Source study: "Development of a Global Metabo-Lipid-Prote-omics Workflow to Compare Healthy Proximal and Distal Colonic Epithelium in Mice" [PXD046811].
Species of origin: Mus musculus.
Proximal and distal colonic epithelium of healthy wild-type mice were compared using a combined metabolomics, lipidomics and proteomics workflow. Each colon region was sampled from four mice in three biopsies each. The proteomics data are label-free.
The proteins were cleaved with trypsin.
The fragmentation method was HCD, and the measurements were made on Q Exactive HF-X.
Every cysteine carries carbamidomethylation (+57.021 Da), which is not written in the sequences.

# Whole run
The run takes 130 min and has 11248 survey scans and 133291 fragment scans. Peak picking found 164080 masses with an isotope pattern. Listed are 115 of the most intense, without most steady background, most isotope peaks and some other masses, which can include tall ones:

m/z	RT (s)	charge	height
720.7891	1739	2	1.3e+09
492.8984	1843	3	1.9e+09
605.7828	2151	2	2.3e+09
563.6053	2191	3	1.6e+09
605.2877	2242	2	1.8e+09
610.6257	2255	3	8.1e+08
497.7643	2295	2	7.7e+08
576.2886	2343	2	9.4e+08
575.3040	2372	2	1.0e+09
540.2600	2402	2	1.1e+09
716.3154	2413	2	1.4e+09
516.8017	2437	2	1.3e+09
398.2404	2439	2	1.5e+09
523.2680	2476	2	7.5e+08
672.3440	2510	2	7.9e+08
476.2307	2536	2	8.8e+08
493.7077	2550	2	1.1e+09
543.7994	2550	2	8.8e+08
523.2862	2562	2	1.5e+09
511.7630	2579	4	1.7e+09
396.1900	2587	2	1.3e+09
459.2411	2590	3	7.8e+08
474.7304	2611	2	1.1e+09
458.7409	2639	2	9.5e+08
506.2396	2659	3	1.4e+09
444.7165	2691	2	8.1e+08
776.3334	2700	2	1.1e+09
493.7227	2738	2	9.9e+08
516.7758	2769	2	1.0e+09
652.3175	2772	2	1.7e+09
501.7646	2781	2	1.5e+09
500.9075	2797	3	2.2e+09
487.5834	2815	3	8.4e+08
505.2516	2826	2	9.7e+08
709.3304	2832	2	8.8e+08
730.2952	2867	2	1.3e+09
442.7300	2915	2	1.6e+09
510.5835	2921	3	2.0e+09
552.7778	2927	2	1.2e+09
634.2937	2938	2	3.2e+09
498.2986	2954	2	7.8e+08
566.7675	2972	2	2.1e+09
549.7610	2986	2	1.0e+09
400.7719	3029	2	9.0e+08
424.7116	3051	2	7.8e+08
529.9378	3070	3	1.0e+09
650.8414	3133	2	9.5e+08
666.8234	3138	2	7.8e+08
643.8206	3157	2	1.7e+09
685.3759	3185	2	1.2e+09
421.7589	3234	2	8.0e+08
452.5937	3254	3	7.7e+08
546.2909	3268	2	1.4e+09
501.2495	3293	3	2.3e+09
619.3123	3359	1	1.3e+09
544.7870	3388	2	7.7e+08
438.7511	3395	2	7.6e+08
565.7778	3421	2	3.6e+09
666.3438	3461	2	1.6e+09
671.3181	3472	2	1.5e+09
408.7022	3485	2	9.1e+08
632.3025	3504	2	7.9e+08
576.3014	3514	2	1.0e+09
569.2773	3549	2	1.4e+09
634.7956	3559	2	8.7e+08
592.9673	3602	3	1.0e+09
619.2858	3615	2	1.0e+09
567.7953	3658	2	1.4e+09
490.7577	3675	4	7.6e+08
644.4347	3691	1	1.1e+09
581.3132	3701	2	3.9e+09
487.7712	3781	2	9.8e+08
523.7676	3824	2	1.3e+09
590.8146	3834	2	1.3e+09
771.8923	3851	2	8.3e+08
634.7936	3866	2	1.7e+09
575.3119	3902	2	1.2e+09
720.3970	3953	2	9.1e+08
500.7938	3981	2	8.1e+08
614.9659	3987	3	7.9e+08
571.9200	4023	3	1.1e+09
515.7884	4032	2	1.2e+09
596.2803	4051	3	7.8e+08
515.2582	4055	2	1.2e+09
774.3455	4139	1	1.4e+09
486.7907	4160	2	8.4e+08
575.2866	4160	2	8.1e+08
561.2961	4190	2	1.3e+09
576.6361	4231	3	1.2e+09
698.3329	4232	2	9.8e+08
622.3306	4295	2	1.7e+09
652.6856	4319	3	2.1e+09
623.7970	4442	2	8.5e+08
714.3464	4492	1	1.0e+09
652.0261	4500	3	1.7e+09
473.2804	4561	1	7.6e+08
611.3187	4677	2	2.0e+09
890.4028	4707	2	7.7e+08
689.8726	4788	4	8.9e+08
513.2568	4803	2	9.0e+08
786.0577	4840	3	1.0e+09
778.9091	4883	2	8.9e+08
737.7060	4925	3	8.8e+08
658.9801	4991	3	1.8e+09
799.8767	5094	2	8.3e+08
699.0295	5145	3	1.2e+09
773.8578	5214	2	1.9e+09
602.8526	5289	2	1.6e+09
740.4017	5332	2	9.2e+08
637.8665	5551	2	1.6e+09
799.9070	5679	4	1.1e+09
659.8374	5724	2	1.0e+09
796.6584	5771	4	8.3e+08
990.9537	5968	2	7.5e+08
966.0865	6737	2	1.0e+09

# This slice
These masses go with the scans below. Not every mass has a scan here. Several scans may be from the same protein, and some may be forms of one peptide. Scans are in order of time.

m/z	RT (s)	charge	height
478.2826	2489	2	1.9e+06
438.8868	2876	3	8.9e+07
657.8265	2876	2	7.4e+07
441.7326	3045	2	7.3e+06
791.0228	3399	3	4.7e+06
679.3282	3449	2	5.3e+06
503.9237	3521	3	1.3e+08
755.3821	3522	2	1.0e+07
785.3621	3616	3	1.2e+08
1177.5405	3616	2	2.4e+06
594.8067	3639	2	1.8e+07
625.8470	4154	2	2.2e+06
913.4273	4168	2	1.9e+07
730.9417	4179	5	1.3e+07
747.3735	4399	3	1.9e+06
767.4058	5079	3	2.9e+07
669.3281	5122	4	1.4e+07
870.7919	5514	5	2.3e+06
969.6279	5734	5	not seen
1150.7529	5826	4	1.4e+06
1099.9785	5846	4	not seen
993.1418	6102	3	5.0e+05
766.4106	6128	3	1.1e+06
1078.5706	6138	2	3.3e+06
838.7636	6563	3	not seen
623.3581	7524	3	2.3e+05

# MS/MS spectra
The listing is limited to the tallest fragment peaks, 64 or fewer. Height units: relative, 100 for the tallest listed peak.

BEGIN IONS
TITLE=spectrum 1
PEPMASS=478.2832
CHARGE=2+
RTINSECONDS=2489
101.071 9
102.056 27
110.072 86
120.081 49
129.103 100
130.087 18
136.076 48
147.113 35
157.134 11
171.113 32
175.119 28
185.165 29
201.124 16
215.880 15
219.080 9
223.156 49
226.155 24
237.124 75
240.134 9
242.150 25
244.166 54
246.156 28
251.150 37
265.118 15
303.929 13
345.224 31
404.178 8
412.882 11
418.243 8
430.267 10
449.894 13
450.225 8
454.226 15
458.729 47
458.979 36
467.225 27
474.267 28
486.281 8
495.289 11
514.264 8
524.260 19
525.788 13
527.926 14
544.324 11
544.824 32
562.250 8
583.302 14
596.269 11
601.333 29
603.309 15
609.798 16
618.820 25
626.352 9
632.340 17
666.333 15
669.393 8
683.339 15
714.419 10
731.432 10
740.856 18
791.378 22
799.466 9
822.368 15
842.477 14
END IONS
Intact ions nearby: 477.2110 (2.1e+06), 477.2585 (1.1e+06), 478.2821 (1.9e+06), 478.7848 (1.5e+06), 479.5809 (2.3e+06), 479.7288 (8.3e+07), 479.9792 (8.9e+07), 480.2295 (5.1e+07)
Assigned peaks:
129.103,y1-H2O
244.166,y2
147.113,y1
171.113,b2
601.333,y5
242.150,b3
226.155,y2-H2O
130.087,y1-NH3
842.477,y8
714.419,y6
Candidate: LGAIAK[+43.0058]DPK
Reliability: about even

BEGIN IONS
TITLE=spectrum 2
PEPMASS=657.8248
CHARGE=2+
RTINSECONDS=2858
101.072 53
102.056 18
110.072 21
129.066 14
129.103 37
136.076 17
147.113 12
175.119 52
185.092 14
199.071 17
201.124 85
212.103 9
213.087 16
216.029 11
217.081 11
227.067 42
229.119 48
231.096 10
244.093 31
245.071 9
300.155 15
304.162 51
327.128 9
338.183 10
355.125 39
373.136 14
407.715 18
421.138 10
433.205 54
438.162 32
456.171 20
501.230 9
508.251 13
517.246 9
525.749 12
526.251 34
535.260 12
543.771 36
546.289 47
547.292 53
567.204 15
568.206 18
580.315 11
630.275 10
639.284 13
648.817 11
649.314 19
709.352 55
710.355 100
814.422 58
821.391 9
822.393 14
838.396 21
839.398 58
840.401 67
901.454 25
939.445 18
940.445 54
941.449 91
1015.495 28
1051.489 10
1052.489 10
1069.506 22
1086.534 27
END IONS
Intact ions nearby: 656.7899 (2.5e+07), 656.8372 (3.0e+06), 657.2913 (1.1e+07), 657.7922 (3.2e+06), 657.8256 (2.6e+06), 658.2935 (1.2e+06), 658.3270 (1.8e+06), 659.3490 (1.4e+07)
Assigned peaks:
201.124,a2
814.422,y6
175.119,y1
229.119,b2
543.771,y9(2+)
1015.495,y8
1086.534,y9
901.454,y7
1069.506,y9-NH3
110.072,imm(H)
649.314,p-NH3(2+)
102.056,imm(E)
407.715,y6(2+)
136.076,imm(Y)
300.155,b3
508.251,y8(2+)
535.260,y9-NH3(2+)
580.315,y4
648.817,p-H2O(2+)
338.183,y2
501.230,b5
Candidate: DIANSPHELYR
Reliability: almost certain
Another precursor seems to contribute: EDQTEYLEER/2 at m/z 656.29, with y2 304.162, b3 373.136, y3 433.205, y4 546.289, y5 709.352, y6 838.396, y7 939.445

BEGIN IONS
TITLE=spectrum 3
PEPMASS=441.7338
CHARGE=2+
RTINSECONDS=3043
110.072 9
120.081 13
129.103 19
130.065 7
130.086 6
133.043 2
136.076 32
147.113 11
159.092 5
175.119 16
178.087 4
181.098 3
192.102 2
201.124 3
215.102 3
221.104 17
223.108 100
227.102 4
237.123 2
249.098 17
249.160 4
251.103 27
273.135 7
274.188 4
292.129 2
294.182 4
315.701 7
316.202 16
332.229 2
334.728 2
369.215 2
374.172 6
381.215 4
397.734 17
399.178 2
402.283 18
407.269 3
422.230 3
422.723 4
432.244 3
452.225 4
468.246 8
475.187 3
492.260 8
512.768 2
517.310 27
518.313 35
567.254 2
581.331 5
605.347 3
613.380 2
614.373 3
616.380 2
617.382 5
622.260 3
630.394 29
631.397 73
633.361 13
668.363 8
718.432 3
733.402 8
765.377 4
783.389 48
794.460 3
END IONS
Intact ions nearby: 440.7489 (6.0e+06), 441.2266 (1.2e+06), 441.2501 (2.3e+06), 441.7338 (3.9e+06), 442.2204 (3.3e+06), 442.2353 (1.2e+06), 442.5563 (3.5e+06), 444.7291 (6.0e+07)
Assigned peaks:
783.389,y7
129.103,y1-H2O
120.081,imm(F)
147.113,y1
668.363,y6
468.246,y4
130.086,y1-NH3
581.331,y5
294.182,y2
765.377,y7-H2O
381.215,y3
215.102,b2
Candidate: VN[+0.9840]SLSSFK
Reliability: almost certain

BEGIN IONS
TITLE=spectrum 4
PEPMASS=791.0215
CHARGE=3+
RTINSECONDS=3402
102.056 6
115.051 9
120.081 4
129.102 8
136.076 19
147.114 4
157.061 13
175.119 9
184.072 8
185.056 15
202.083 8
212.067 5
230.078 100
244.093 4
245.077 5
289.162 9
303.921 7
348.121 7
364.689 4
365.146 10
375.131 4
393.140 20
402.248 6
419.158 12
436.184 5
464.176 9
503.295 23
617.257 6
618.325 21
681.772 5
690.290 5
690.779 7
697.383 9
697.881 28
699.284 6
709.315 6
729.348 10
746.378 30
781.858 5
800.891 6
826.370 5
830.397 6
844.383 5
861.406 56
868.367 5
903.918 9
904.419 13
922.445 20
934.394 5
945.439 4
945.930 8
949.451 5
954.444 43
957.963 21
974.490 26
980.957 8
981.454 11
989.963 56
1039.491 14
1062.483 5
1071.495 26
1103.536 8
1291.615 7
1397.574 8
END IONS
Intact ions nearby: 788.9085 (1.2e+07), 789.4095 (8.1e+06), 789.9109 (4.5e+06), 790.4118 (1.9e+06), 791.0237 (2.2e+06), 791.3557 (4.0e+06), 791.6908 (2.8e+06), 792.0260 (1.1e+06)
Assigned peaks:
230.078,b2
861.406,y7
989.963,y17(2+)
954.444,y16(2+)
746.378,y6
1071.495,y18(2+)
974.490,y8
503.295,y4
957.963,y17-CH4SO(2+)
618.325,y5
393.140,b3
922.445,y16-CH4SO(2+)
136.076,imm(Y)
1039.491,y18-CH4SO(2+)
904.419,y15(2+) isotope
981.454,y17-NH3(2+)
365.146,a3
729.348,y6-NH3
464.176,b4
903.918,y15(2+)
289.162,y2
175.119,y1
1397.574,b12
1103.536,y9
202.083,a2
980.957,y17-H2O(2+)
945.930,y16-NH3(2+)
690.779,b12-NH3(2+)
1291.615,y11
102.056,imm(E)
830.397,y14(2+)
699.284,b12(2+)
402.248,y3
844.383,y7-NH3
212.067,b2-H2O
690.290,b12-H2O(2+)
868.367,b7
436.184,a4
1062.483,y18-H2O(2+)
364.689,y6-H2O(2+)
244.093,internal DQ
945.439,y16-H2O(2+)
375.131,b3-H2O
Candidate: N[+0.9840]NYATM[+15.9949]RPDSTEIDQDTINR
Reliability: about even
Competing matches: NN[+0.9840]YATM[+15.9949]RPDSTEIDQDTINR (about even)

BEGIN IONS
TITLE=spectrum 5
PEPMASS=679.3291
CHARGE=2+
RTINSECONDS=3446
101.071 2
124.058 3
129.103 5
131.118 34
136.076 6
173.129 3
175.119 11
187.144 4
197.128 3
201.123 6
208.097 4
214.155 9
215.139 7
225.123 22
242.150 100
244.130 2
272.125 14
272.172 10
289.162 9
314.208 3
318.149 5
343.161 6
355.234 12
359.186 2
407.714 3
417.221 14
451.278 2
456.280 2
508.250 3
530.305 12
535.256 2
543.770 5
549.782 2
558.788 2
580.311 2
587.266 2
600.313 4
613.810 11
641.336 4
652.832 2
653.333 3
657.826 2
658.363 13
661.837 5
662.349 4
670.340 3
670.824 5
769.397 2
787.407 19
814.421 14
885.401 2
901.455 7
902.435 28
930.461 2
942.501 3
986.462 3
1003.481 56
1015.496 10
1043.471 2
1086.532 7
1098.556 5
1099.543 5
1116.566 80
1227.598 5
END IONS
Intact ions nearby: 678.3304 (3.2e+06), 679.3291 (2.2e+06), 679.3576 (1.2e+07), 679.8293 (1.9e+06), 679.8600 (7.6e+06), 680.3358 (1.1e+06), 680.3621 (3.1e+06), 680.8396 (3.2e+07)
Compared with scan 2, this peptide measures about 43.01 Da heavier. The peaks in common include that scan's y4, y6, y6(2+), y7, y8, y8(2+), y9 and y9(2+). Moved by the same mass: that scan's b2 to 272.125, b3 to 343.161.
Assigned peaks:
272.125,b2
814.421,y6
175.119,y1
1015.496,y8
901.455,y7
1086.532,y9
343.161,b3
136.076,imm(Y)
543.770,y9(2+)
600.313,y10(2+)
407.714,y6(2+)
508.250,y8(2+)
580.311,y4
535.256,y9-NH3(2+)
359.186,y5(2+)
244.130,a2
Candidate: [+43.0058]-DIANSPHELYR
Reliability: more likely than not

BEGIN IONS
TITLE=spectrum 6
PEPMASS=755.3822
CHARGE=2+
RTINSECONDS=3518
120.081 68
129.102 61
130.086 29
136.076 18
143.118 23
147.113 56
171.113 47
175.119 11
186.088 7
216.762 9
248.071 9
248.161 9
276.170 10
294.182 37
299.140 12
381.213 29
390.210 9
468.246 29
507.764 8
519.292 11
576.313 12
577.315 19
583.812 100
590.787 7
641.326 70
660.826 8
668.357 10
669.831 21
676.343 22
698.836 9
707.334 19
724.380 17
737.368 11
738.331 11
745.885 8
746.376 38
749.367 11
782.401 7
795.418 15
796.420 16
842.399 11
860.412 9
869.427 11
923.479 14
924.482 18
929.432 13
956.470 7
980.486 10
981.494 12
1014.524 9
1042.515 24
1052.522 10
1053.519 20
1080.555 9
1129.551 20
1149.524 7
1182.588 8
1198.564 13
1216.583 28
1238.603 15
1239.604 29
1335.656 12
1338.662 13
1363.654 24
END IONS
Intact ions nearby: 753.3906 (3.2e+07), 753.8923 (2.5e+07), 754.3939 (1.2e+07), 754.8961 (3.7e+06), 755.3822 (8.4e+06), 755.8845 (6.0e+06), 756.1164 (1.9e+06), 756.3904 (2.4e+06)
Relative to scan 3, the neutral mass is about 627.30 Da heavier. The peaks in common include scan 3's y1, y2, y3, y4 and y6. Shifted by that mass: that scan's b2 to 842.399 (b7 here).
Assigned peaks:
583.812,y10(2+)
641.326,y11(2+)
120.081,imm(F)
129.102,y1-H2O
147.113,y1
746.376,p-H2O(2+)
294.182,y2
468.246,y4
381.213,y3
130.086,y1-NH3
1216.583,b11
1042.515,b9
1363.654,b12
1129.551,b10
929.432,b8
1198.564,b11-H2O
1335.656,a12
519.292,y9(2+)
842.399,b7
276.170,y2-H2O
668.357,y6
1014.524,a9
698.836,y12(2+)
782.401,y7
Candidate: LDDERVNSLSSFK
Reliability: almost certain

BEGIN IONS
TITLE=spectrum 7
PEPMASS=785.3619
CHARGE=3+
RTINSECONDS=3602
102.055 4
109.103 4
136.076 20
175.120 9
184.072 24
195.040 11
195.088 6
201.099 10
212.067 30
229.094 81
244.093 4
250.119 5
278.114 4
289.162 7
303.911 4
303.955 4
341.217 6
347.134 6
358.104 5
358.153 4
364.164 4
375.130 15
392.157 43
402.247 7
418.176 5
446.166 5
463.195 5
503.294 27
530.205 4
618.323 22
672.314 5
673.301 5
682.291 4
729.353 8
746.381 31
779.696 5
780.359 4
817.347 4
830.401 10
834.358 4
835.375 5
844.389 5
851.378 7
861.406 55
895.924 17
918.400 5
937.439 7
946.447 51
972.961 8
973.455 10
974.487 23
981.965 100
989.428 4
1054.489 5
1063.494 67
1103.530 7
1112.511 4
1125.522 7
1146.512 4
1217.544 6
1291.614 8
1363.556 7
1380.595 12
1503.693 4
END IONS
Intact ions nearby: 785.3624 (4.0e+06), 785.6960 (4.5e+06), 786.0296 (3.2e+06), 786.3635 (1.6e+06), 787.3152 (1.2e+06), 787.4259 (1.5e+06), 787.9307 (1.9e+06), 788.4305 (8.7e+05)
Assigned peaks:
981.965,y17(2+)
229.094,b2
1063.494,y18(2+)
861.406,y7
946.447,y16(2+)
392.157,b3
746.381,y6
212.067,b2-NH3
503.294,y4
974.487,y8
618.323,y5
136.076,imm(Y)
895.924,y15(2+)
375.130,b3-NH3
1380.595,b12
973.455,y17-NH3(2+)
830.401,y14(2+)
201.099,a2
175.120,y1
729.353,y6-NH3
1291.614,y11
972.961,y17-H2O(2+)
289.162,y2
402.247,y3
1103.530,y9
851.378,b7
1363.556,b12-NH3
937.439,y16-H2O(2+)
250.119,internal NY-CO
463.195,b4
1054.489,y18-H2O(2+)
446.166,b4-NH3
844.389,y7-NH3
364.164,a3
102.055,imm(E)
1503.693,y13
244.093,internal DQ
278.114,internal NY
834.358,b7-NH3
Candidate: NNYATMRPDSTEIDQDTINR
Reliability: almost certain

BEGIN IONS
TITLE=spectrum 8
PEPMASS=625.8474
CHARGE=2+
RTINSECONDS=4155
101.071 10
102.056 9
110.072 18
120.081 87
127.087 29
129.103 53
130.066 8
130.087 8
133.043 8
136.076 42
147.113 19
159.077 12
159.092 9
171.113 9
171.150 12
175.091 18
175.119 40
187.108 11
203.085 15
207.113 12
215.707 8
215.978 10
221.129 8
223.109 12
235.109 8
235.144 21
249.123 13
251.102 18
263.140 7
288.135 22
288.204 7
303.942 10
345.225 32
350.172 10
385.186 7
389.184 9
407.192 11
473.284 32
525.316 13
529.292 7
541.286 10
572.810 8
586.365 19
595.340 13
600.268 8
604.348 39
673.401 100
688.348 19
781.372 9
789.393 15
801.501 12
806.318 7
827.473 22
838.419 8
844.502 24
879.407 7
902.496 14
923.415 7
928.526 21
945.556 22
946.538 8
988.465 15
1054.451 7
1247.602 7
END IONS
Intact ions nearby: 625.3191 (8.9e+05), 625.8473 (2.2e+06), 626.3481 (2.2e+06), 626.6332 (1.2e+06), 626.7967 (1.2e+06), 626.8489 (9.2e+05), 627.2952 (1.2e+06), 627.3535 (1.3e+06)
Assigned peaks:
673.401,y6
120.081,imm(F)
175.119,y1
473.284,y4
345.225,y3
844.502,y7
827.473,y7-NH3
945.556,y8
288.135,b3-H2O
928.526,y8-NH3
586.365,y5
249.123,internal FT
207.113,internal SF-CO
159.077,b2
407.192,b4
101.071,imm(Q)
171.113,internal GI
389.184,b4-H2O
221.129,internal FT-CO
235.109,internal SF
288.204,y2
Candidate: ASFTK[+43.0058]SLQGIR
Reliability: highly likely

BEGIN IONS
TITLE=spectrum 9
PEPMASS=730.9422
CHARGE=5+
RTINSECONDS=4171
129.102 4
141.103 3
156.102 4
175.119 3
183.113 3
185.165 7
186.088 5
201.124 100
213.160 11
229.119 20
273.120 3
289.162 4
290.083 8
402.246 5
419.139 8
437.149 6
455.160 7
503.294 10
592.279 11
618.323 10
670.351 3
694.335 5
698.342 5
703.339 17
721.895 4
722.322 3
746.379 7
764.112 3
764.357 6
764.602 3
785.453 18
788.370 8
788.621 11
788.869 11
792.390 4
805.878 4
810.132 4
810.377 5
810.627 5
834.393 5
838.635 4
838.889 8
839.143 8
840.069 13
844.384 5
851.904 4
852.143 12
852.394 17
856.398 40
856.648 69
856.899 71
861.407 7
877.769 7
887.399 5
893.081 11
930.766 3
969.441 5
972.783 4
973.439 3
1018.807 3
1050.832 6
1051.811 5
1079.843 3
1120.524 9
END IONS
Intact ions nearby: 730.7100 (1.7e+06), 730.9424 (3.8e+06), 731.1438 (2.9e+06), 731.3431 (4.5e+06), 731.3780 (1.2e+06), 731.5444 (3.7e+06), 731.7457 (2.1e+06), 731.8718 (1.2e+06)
Assigned peaks:
201.124,a2
229.119,b2
893.081,b23(3+)
503.294,y4
618.323,y5
1120.524,y19(2+)
746.379,y6
861.407,y7
1050.832,y26(3+)
844.384,y7-NH3
402.246,y3
887.399,y15-NH3(2+)
972.783,y24(3+)
289.162,y2
175.119,y1
930.766,b24(3+)
1079.843,y27(3+)
273.120,internal ANS
Candidate: DIANSPHELYRN[+0.9840]NYATMRPDSTEIDQDTINR
Reliability: about even
Competing matches: DIAN[+0.9840]SPHELYRNNYATMRPDSTEIDQDTINR (less likely); DIANSPHELYRNN[+0.9840]YATMRPDSTEIDQDTINR (less likely); DIANSPHELYRNNYATMRPDSTEIDQDTINR with an M+1 precursor (less likely)

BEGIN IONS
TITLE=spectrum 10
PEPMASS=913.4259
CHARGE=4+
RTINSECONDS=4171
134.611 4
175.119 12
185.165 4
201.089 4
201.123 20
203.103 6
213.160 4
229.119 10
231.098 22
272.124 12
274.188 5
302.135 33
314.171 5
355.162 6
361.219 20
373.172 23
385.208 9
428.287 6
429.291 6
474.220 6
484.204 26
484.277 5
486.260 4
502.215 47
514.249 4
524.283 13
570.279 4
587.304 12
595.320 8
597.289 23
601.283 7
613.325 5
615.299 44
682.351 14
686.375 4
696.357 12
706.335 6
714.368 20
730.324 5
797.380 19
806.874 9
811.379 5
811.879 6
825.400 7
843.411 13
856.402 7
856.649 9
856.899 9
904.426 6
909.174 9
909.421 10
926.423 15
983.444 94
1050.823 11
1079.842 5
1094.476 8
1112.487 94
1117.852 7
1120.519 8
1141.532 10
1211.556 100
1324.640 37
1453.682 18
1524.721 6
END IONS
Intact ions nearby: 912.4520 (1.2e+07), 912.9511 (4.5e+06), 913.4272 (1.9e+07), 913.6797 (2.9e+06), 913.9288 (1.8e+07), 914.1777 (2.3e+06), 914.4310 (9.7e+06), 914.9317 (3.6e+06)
Assigned peaks: -
Candidate: unidentified

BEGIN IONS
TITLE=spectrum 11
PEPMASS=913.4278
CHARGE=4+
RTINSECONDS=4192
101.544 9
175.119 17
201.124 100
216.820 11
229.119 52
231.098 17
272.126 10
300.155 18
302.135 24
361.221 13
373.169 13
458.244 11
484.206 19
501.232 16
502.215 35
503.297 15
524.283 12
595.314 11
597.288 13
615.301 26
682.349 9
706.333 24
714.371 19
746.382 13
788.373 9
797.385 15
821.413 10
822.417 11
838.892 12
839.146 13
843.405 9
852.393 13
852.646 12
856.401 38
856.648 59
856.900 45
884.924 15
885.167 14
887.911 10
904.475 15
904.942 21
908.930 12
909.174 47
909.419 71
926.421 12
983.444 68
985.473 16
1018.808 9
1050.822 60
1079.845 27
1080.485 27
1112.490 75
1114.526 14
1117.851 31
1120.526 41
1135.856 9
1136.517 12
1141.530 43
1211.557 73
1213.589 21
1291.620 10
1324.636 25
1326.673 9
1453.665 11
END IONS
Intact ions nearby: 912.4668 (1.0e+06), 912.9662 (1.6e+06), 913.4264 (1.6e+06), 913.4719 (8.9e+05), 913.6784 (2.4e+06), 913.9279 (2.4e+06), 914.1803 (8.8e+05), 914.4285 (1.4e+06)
Assigned peaks:
201.124,a2
909.419,p-NH3(4+) isotope
1050.822,y26(3+)
856.648,y29(4+) isotope
229.119,b2
909.174,p-NH3(4+)
856.900,y29(4+) 2nd isotope
1141.530,y29(3+)
1120.526,y19(2+)
856.401,y29(4+)
1117.851,y28(3+)
1079.845,y27(3+)
706.333,b12(2+)
484.206,b5-NH3
300.155,b3
175.119,y1
501.232,b5
503.297,y4
1114.526,b19-NH3(2+)
746.382,y6
908.930,p-H2O(4+)
1291.620,y11
843.405,y7-H2O
Candidate: DIANSPHELYRN[+0.9840]NYATMRPDSTEIDQDTINR
Reliability: less likely
Competing matches: DIAN[+0.9840]SPHELYRNNYATMRPDSTEIDQDTINR (less likely)

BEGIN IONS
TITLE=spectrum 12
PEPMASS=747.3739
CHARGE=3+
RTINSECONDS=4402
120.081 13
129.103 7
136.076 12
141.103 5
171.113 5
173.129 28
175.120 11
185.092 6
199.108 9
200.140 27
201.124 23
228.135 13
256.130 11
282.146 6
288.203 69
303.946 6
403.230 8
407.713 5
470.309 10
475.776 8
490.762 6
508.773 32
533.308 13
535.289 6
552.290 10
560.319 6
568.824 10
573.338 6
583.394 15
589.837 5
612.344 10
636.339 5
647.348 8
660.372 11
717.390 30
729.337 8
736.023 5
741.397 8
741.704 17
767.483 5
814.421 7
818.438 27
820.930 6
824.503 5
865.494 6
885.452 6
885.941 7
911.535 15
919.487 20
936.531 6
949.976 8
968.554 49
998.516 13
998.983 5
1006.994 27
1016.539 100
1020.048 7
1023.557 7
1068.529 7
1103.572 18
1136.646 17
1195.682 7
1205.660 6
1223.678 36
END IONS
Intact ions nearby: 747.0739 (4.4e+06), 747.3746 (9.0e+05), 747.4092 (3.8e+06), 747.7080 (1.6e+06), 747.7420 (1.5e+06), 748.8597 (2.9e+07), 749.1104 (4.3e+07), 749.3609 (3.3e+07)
Relative to scan 2, this peptide measures about 925.46 Da heavier. Recurring here: that scan's y1, y6 and y6(2+).
Assigned peaks:
200.140,a2
1006.994,y17(2+)
741.704,p-NH3(3+)
228.135,b2
136.076,imm(Y)
175.120,y1
949.976,y16(2+)
814.421,y6
1068.529,y9-H2O
885.452,y15(2+)
282.146,y4-NH3(2+)
820.930,y14(2+)
407.713,y6(2+)
Candidate: NLNEQ[+0.9840]GLRDIANSPHELYR
Reliability: more likely than not
Competing matches: NLNEQGLRDIAN[+0.9840]SPHELYR (less likely)

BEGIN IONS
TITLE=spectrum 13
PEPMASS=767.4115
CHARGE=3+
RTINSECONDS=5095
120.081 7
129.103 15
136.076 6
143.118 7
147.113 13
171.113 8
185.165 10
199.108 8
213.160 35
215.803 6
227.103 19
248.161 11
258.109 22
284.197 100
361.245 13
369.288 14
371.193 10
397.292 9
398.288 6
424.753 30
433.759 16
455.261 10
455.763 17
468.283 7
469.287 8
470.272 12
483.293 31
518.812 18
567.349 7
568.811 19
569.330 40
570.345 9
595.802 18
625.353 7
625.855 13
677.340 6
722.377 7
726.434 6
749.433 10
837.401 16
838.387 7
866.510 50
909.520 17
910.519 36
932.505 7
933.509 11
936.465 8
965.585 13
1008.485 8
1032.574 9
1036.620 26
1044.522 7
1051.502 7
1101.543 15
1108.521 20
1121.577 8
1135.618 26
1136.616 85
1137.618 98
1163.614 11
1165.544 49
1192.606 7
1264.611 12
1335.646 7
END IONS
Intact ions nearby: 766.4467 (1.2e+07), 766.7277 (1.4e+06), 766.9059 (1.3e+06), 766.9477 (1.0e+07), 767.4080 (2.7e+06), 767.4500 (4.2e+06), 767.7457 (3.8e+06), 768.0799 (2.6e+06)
Assigned peaks:
866.510,b8
1165.544,y11
483.293,b9(2+)
424.753,b8-H2O(2+)
1036.620,b10
1108.521,y10
518.812,b10(2+)
837.401,y7
433.759,b8(2+)
129.103,y1-H2O
1101.543,y11-CH4SO
147.113,y1
965.585,b9
361.245,y3
1264.611,y12
470.272,b4
248.161,y2
749.433,b7-H2O
936.465,y8
1051.502,y9
468.283,internal PTVVA
567.349,internal PTVVAV
1044.522,y10-CH4SO
1335.646,y13
722.377,y6
Candidate: KQNVVPTVVAVGGDVDM[+15.9949]DVLTK
Reliability: almost certain

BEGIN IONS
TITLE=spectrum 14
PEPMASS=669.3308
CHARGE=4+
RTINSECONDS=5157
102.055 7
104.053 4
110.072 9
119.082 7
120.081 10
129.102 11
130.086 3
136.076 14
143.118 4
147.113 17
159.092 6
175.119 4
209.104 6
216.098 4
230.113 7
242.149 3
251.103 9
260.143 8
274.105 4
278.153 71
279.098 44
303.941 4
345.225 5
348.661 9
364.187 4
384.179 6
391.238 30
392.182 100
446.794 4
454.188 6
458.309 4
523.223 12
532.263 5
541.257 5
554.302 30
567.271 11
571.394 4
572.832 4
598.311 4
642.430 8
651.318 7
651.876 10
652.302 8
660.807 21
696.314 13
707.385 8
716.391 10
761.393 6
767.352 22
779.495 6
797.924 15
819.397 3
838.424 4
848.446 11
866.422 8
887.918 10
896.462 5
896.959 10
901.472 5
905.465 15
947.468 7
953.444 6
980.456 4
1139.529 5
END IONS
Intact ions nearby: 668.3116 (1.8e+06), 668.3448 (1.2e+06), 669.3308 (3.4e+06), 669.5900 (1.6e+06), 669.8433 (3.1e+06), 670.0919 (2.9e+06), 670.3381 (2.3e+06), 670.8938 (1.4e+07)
Assigned peaks:
797.924,y14(2+)
905.465,y16(2+)
136.076,imm(Y)
848.446,y15(2+)
651.876,y12(2+)
716.391,y13(2+)
896.959,y16-NH3(2+)
110.072,imm(H)
707.385,y13-H2O(2+)
642.430,y6
102.055,imm(E)
779.495,y7
209.104,b2
345.225,y3
896.462,y16-H2O(2+)
572.832,y10(2+)
571.394,y5
458.309,y4
104.053,imm(M)
175.119,y1
446.794,y8(2+)
Candidate: HAM[+15.9949]N[-17.0265]LEAVNTYEGTHDIHALILGR
Reliability: about even
Competing matches: HAM[+15.9949]NLEAVN[-17.0265]TYEGTHDIHALILGR (less likely)

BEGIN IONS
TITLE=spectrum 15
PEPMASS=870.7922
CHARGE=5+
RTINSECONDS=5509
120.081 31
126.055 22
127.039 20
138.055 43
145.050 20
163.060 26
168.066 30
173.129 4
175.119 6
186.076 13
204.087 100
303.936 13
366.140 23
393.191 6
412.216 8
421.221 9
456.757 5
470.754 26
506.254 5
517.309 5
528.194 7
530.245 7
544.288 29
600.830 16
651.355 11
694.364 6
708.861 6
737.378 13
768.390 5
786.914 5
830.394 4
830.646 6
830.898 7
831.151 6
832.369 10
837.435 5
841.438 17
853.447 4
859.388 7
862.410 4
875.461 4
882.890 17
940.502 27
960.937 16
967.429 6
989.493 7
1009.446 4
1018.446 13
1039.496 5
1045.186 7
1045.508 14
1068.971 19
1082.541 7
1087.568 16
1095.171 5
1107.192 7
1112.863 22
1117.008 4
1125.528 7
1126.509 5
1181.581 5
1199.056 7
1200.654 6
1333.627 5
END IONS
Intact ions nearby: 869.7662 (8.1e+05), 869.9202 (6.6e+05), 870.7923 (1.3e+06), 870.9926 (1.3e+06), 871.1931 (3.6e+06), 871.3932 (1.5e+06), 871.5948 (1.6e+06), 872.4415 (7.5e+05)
Assigned peaks: -
Candidate: not identified

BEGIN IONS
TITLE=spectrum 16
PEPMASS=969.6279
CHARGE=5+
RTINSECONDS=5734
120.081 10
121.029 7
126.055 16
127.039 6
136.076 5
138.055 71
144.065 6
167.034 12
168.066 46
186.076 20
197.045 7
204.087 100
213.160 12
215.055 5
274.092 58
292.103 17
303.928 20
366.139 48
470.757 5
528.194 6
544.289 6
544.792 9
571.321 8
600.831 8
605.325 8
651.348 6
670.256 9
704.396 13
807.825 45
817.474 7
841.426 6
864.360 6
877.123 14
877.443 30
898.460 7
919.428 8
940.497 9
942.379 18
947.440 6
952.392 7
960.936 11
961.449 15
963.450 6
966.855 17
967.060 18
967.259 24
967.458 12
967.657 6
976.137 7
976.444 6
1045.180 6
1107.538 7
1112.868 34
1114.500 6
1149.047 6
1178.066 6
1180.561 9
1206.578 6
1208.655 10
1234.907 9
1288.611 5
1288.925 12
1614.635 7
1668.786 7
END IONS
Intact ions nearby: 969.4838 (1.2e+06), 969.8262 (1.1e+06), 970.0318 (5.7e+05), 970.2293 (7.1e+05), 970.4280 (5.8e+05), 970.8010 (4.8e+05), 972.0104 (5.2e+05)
Assigned peaks:
204.087,HexNAc oxonium
138.055,HexNAc fragment oxonium
274.092,NeuAc-H2O oxonium
366.139,HexHexNAc oxonium
168.066,HexNAc-2H2O oxonium
1112.868,Y1(3+)
186.076,HexNAc-H2O oxonium
292.103,NeuAc oxonium
120.081,imm(F)
940.497,b8
1180.561,Y2(3+)
600.831,b10(2+)
1668.786,Y1(2+)
544.289,b9(2+)
841.426,b7
528.194,Hex2HexNAc oxonium
1045.180,Y0(3+)
651.348,b11(2+)
144.065,HexNAc fragment oxonium
947.440,y26(3+)
470.757,b8(2+)
1288.611,Y4(3+)
Candidate: RHAELSFVFLTDGVTGN[+1710.5977]DSLEESVHSMR
Reliability: highly likely

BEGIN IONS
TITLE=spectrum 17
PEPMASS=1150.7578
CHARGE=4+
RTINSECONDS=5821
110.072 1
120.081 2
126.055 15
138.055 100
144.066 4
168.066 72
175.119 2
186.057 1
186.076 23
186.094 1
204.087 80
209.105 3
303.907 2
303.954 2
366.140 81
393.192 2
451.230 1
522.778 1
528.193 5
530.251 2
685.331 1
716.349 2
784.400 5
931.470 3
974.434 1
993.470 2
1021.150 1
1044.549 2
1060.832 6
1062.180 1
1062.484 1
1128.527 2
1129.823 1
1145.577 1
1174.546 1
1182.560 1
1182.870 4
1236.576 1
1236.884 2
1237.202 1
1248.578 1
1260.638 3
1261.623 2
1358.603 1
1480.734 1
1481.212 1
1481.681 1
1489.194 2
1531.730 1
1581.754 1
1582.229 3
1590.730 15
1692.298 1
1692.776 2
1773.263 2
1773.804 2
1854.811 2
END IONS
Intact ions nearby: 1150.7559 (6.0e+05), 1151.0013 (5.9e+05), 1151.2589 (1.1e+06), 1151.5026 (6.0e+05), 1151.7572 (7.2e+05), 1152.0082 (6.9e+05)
Assigned peaks:
138.055,HexNAc fragment oxonium
366.140,HexHexNAc oxonium
204.087,HexNAc oxonium
168.066,HexNAc-2H2O oxonium
186.076,HexNAc-H2O oxonium
1590.730,Y1(2+)
1060.832,Y1(3+)
784.400,b7
528.193,Hex2HexNAc oxonium
144.066,HexNAc fragment oxonium
1260.638,b11
209.105,b2
931.470,b8
993.470,b19-H2O(2+)
1489.194,Y0(2+)
393.192,y3
1128.527,Y2(3+)
120.081,imm(F)
175.119,y1
530.251,y4
1044.549,b9
716.349,y6
110.072,imm(H)
685.331,b6
974.434,y8
1174.546,y10
1145.577,b10
1182.560,Y3(3+)
1236.576,Y4(3+)
1692.298,Y2(2+)
451.230,b4
522.778,b9(2+)
Candidate: HAELSFVFLTDGVTGN[+1622.5816]DSLEESVHSMR
Reliability: highly likely

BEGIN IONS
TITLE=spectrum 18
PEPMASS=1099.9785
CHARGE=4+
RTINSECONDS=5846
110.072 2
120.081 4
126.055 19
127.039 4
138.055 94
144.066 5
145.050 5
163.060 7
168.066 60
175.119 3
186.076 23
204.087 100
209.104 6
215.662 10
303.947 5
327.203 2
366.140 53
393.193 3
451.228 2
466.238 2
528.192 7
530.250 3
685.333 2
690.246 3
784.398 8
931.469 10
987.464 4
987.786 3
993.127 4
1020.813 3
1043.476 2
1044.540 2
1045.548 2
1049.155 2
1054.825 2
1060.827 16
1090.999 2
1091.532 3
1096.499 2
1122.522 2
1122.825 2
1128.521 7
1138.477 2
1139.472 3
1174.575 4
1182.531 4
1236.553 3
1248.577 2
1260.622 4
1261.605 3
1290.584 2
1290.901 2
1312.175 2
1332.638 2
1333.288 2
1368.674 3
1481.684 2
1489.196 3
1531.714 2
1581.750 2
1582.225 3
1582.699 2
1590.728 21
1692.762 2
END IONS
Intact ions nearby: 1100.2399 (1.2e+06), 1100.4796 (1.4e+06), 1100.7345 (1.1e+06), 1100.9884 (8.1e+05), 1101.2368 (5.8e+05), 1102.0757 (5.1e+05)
Assigned peaks:
204.087,HexNAc oxonium
138.055,HexNAc fragment oxonium
168.066,HexNAc-2H2O oxonium
366.140,HexHexNAc oxonium
186.076,HexNAc-H2O oxonium
1590.728,Y1(2+)
1060.827,Y1(3+)
931.469,b8
784.398,b7
528.192,Hex2HexNAc oxonium
1128.521,Y2(3+)
209.104,b2
144.066,HexNAc fragment oxonium
120.081,imm(F)
1260.622,b11
1182.531,Y3(3+)
993.127,Y0(3+)
1236.553,Y4(3+)
530.250,y4
175.119,y1
1489.196,Y0(2+)
393.193,y3
110.072,imm(H)
685.333,b6
1045.548,b9 isotope
1044.540,b9
1122.522,b21-H2O(2+)
451.228,b4
1290.584,Y5(3+)
466.238,b8(2+)
Candidate: HAELSFVFLTDGVTGN[+1419.5022]DSLEESVHSMR
Reliability: highly likely

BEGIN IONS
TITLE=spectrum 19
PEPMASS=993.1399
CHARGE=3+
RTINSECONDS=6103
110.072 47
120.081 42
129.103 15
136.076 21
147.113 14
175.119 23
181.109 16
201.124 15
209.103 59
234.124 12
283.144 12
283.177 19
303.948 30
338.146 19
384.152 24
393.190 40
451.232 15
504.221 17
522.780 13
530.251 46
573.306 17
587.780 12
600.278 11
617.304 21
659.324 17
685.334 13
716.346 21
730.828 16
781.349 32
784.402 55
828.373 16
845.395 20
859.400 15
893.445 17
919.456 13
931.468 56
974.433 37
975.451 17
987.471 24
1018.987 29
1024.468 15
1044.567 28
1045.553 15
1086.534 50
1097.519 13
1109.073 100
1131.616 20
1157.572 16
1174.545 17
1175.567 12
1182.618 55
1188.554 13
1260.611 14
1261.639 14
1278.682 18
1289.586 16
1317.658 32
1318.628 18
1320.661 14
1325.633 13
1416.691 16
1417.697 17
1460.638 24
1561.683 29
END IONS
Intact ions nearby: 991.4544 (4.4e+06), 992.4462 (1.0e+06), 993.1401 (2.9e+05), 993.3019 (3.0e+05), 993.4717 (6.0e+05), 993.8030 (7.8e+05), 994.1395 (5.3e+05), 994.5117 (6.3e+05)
Assigned peaks:
209.103,b2
931.468,b8
784.402,b7
110.072,imm(H)
530.251,y4
120.081,imm(F)
393.190,y3
974.433,y8
781.349,y14(2+)
1317.658,b12
1561.683,y14
1044.567,b9
987.471,p-NH3(3+)
1460.638,y13
175.119,y1
716.346,y6
845.395,y7
338.146,b3
1417.697,b13 isotope
573.306,b10(2+)
659.324,b12(2+)
1174.545,y10
181.109,a2
1289.586,y11
828.373,y7-NH3
1416.691,b13
730.828,y13(2+)
451.232,b4
859.400,y16(2+)
201.124,internal LS
1260.611,b11
685.334,b6
1097.519,y20(2+)
522.780,b9(2+)
587.780,y10(2+)
Candidate: HAELSFVFLTDGVTGNDSLEESVHSMR
Reliability: almost certain

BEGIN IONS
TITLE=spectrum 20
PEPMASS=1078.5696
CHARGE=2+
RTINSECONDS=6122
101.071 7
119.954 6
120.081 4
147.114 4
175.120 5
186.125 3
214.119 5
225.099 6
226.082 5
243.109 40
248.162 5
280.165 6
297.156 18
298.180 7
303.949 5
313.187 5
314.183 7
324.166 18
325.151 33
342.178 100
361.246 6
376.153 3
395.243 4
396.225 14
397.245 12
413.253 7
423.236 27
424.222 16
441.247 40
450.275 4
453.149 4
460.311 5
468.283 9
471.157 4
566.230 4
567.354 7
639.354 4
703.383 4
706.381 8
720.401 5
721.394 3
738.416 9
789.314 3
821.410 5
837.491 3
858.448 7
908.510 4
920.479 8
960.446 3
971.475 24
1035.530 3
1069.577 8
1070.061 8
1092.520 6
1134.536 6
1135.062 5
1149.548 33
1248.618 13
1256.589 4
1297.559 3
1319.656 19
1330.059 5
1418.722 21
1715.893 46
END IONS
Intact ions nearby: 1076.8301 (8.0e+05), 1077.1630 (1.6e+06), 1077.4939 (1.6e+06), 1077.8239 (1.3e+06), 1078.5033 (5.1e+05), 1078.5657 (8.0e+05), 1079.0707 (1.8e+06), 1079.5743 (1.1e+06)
Compared with scan 13, the neutral mass is about 144.09 Da lighter. The peaks in common include that scan's y1, y2 and y3.
Assigned peaks:
342.178,b3
1715.893,y17
243.109,b2
441.247,b4
1149.548,y11
325.151,b3-NH3
423.236,b4-H2O
1418.722,y14
1319.656,y13
324.166,b3-H2O
424.222,b4-NH3
1248.618,y12
397.245,internal VVPT
468.283,internal PTVVA
738.416,b7
1070.061,p-NH3(2+)
920.479,y8
706.381,y6
567.354,internal PTVVAV
413.253,a4
101.071,a1
858.448,y17(2+)
314.183,a3
361.246,y3
225.099,b2-H2O
1092.520,y10
821.410,y7
226.082,b2-NH3
214.119,internal NV
313.187,internal NVV
720.401,b7-H2O
460.311,y4
248.162,y2
147.114,y1
639.354,b6
837.491,b8
721.394,b7-NH3
186.125,internal NV-CO
Candidate: QNVVPTVVAVGGDVDMDVLTK
Reliability: almost certain

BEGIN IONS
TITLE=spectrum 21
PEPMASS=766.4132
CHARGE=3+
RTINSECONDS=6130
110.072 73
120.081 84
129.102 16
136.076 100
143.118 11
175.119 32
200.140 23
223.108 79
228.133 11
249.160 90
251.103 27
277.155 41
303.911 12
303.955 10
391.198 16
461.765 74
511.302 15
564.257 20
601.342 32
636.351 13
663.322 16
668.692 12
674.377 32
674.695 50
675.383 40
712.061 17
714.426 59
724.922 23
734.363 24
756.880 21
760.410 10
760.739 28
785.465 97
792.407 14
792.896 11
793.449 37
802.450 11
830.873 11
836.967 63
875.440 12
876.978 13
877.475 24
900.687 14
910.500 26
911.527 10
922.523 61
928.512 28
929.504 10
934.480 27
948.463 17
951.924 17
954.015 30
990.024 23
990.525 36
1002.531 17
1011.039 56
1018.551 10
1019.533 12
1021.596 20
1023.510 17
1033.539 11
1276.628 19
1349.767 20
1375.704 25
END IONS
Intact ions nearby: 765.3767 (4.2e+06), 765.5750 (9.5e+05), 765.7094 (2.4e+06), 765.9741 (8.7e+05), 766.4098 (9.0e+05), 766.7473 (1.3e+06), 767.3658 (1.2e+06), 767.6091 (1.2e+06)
Assigned peaks:
136.076,imm(Y)
785.465,y7
249.160,a2
120.081,imm(F)
461.765,y8(2+)
110.072,imm(H)
836.967,y16(2+)
922.523,y8
714.426,y6
1011.039,y19(2+)
277.155,b2
675.383,y13(2+)
793.449,y15(2+)
175.119,y1
601.342,y5
954.015,y18(2+)
760.739,p-NH3(3+)
910.500,y17(2+)
1375.704,b13
724.922,y14(2+)
200.140,internal LN-CO
756.880,b14(2+)
1349.767,y13
1021.596,y9
1276.628,b12
948.463,b8
712.061,y20(3+)
1002.531,y19-NH3(2+)
391.198,b3
511.302,y9(2+)
792.407,b15(2+)
636.351,y18(3+)
228.133,internal LN
760.410,p-H2O(3+)
Candidate: YLNSFSHVGTGIVHAINNVVR
Reliability: almost certain

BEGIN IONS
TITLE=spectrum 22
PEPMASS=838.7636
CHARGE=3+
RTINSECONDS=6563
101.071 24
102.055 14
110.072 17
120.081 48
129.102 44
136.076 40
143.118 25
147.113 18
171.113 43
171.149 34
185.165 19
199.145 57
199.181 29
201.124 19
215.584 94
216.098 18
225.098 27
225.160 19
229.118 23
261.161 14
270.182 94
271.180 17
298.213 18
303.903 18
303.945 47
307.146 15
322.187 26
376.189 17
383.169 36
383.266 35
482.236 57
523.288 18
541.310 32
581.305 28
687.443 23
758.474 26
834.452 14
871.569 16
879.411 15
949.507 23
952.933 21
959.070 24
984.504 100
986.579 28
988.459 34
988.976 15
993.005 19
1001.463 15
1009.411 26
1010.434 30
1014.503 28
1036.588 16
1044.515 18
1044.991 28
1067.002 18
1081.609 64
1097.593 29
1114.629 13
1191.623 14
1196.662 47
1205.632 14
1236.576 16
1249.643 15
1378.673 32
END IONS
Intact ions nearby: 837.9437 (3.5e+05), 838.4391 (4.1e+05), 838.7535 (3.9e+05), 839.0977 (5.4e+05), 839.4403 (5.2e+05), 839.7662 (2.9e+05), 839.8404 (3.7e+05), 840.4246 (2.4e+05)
Assigned peaks:
129.102,y1-H2O
136.076,imm(Y)
199.181,a2
986.579,y10
1014.503,y19-NH3(2+)
758.474,y8
101.071,imm(Q)
687.443,y7
147.113,y1
376.189,b7(2+)
110.072,imm(H)
871.569,y9
102.055,imm(E)
1114.629,y11
Candidate: ILQN[+0.9840]SHGVEEEYQDLASALGLVK
Reliability: about even
Competing matches: ILQNSHGVEEEYQDLASALGLVK with an M+1 precursor (less likely); ILQ[+0.9840]NSHGVEEEYQDLASALGLVK (less likely); ILQNSHGVEEEYQ[+0.9840]DLASALGLVK (less likely)

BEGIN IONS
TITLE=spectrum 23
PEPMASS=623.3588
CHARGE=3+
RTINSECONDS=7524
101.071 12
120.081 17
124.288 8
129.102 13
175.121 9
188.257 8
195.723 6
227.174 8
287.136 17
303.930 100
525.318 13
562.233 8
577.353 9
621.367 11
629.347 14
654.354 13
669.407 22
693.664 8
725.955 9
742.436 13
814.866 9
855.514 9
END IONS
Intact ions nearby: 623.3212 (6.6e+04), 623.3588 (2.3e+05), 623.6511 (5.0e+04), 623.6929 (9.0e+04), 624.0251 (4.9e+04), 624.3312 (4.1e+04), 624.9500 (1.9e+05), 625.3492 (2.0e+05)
Assigned peaks:
669.407,y12(2+)
120.081,imm(F)
287.136,b3
629.347,y5
742.436,y6
101.071,imm(Q)
855.514,y7
725.955,y13(2+)
577.353,y10(2+)
175.121,y1
Candidate: TGQMLLAQGLILHFLGR
Reliability: almost certain

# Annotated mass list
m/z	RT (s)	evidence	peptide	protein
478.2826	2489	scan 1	LGAIAK[+43.0058]DPK (only a guess)	Col6a2, if the peptide is right
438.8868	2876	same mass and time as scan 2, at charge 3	DIANSPHELYR	Col6a2
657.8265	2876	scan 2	DIANSPHELYR	Col6a2
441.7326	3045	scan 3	VN[+0.9840]SLSSFK	Col6a2
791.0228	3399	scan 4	N[+0.9840]NYATM[+15.9949]RPDSTEIDQDTINR (site uncertain)	Col6a2
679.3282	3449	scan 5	[+43.0058]-DIANSPHELYR (uncertain)	Col6a2, if the peptide is right
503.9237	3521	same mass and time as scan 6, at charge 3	LDDERVNSLSSFK	Col6a2
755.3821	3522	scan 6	LDDERVNSLSSFK	Col6a2
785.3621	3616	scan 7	NNYATMRPDSTEIDQDTINR	Col6a2
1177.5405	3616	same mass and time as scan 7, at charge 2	NNYATMRPDSTEIDQDTINR	Col6a2
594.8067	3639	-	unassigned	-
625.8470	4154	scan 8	ASFTK[+43.0058]SLQGIR	Col6a2
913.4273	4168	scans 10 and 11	DIANSPHELYRN[+0.9840]NYATMRPDSTEIDQDTINR (only a guess)	Col6a2, if the peptide is right
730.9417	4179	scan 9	DIANSPHELYRN[+0.9840]NYATMRPDSTEIDQDTINR (modification uncertain)	Col6a2
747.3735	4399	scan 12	NLNEQ[+0.9840]GLRDIANSPHELYR (site uncertain)	Col6a2
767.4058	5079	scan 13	KQNVVPTVVAVGGDVDM[+15.9949]DVLTK	Col6a2
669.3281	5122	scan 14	HAM[+15.9949]N[-17.0265]LEAVNTYEGTHDIHALILGR (only a guess)	Gcdh, if the peptide is right
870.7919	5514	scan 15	unassigned	-
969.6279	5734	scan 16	RHAELSFVFLTDGVTGN[+1710.5977]DSLEESVHSMR	Col6a2
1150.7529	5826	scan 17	HAELSFVFLTDGVTGN[+1622.5816]DSLEESVHSMR	Col6a2
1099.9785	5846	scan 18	HAELSFVFLTDGVTGN[+1419.5022]DSLEESVHSMR	Col6a2
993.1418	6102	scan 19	HAELSFVFLTDGVTGNDSLEESVHSMR	Col6a2
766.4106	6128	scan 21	YLNSFSHVGTGIVHAINNVVR	Col6a2
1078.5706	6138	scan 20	QNVVPTVVAVGGDVDMDVLTK	Col6a2
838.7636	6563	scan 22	ILQN[+0.9840]SHGVEEEYQDLASALGLVK (modification uncertain)	Arhgef2
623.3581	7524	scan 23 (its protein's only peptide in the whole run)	TGQMLLAQGLILHFLGR	Atg4c (rests on one peptide)

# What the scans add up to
- Scans 2, 3, 4, 6, 7, 8, 9, 12, 13, 16, 17, 18, 19, 20 and 21: 12 peptides of Collagen alpha-2(VI) chain (Col6a2, Q02788). These scans cover residues 131-141, 210-248, 691-703, 925-945 and 953-1002 of its 1034 residues. Scans 1, 5 and 11 may belong here too.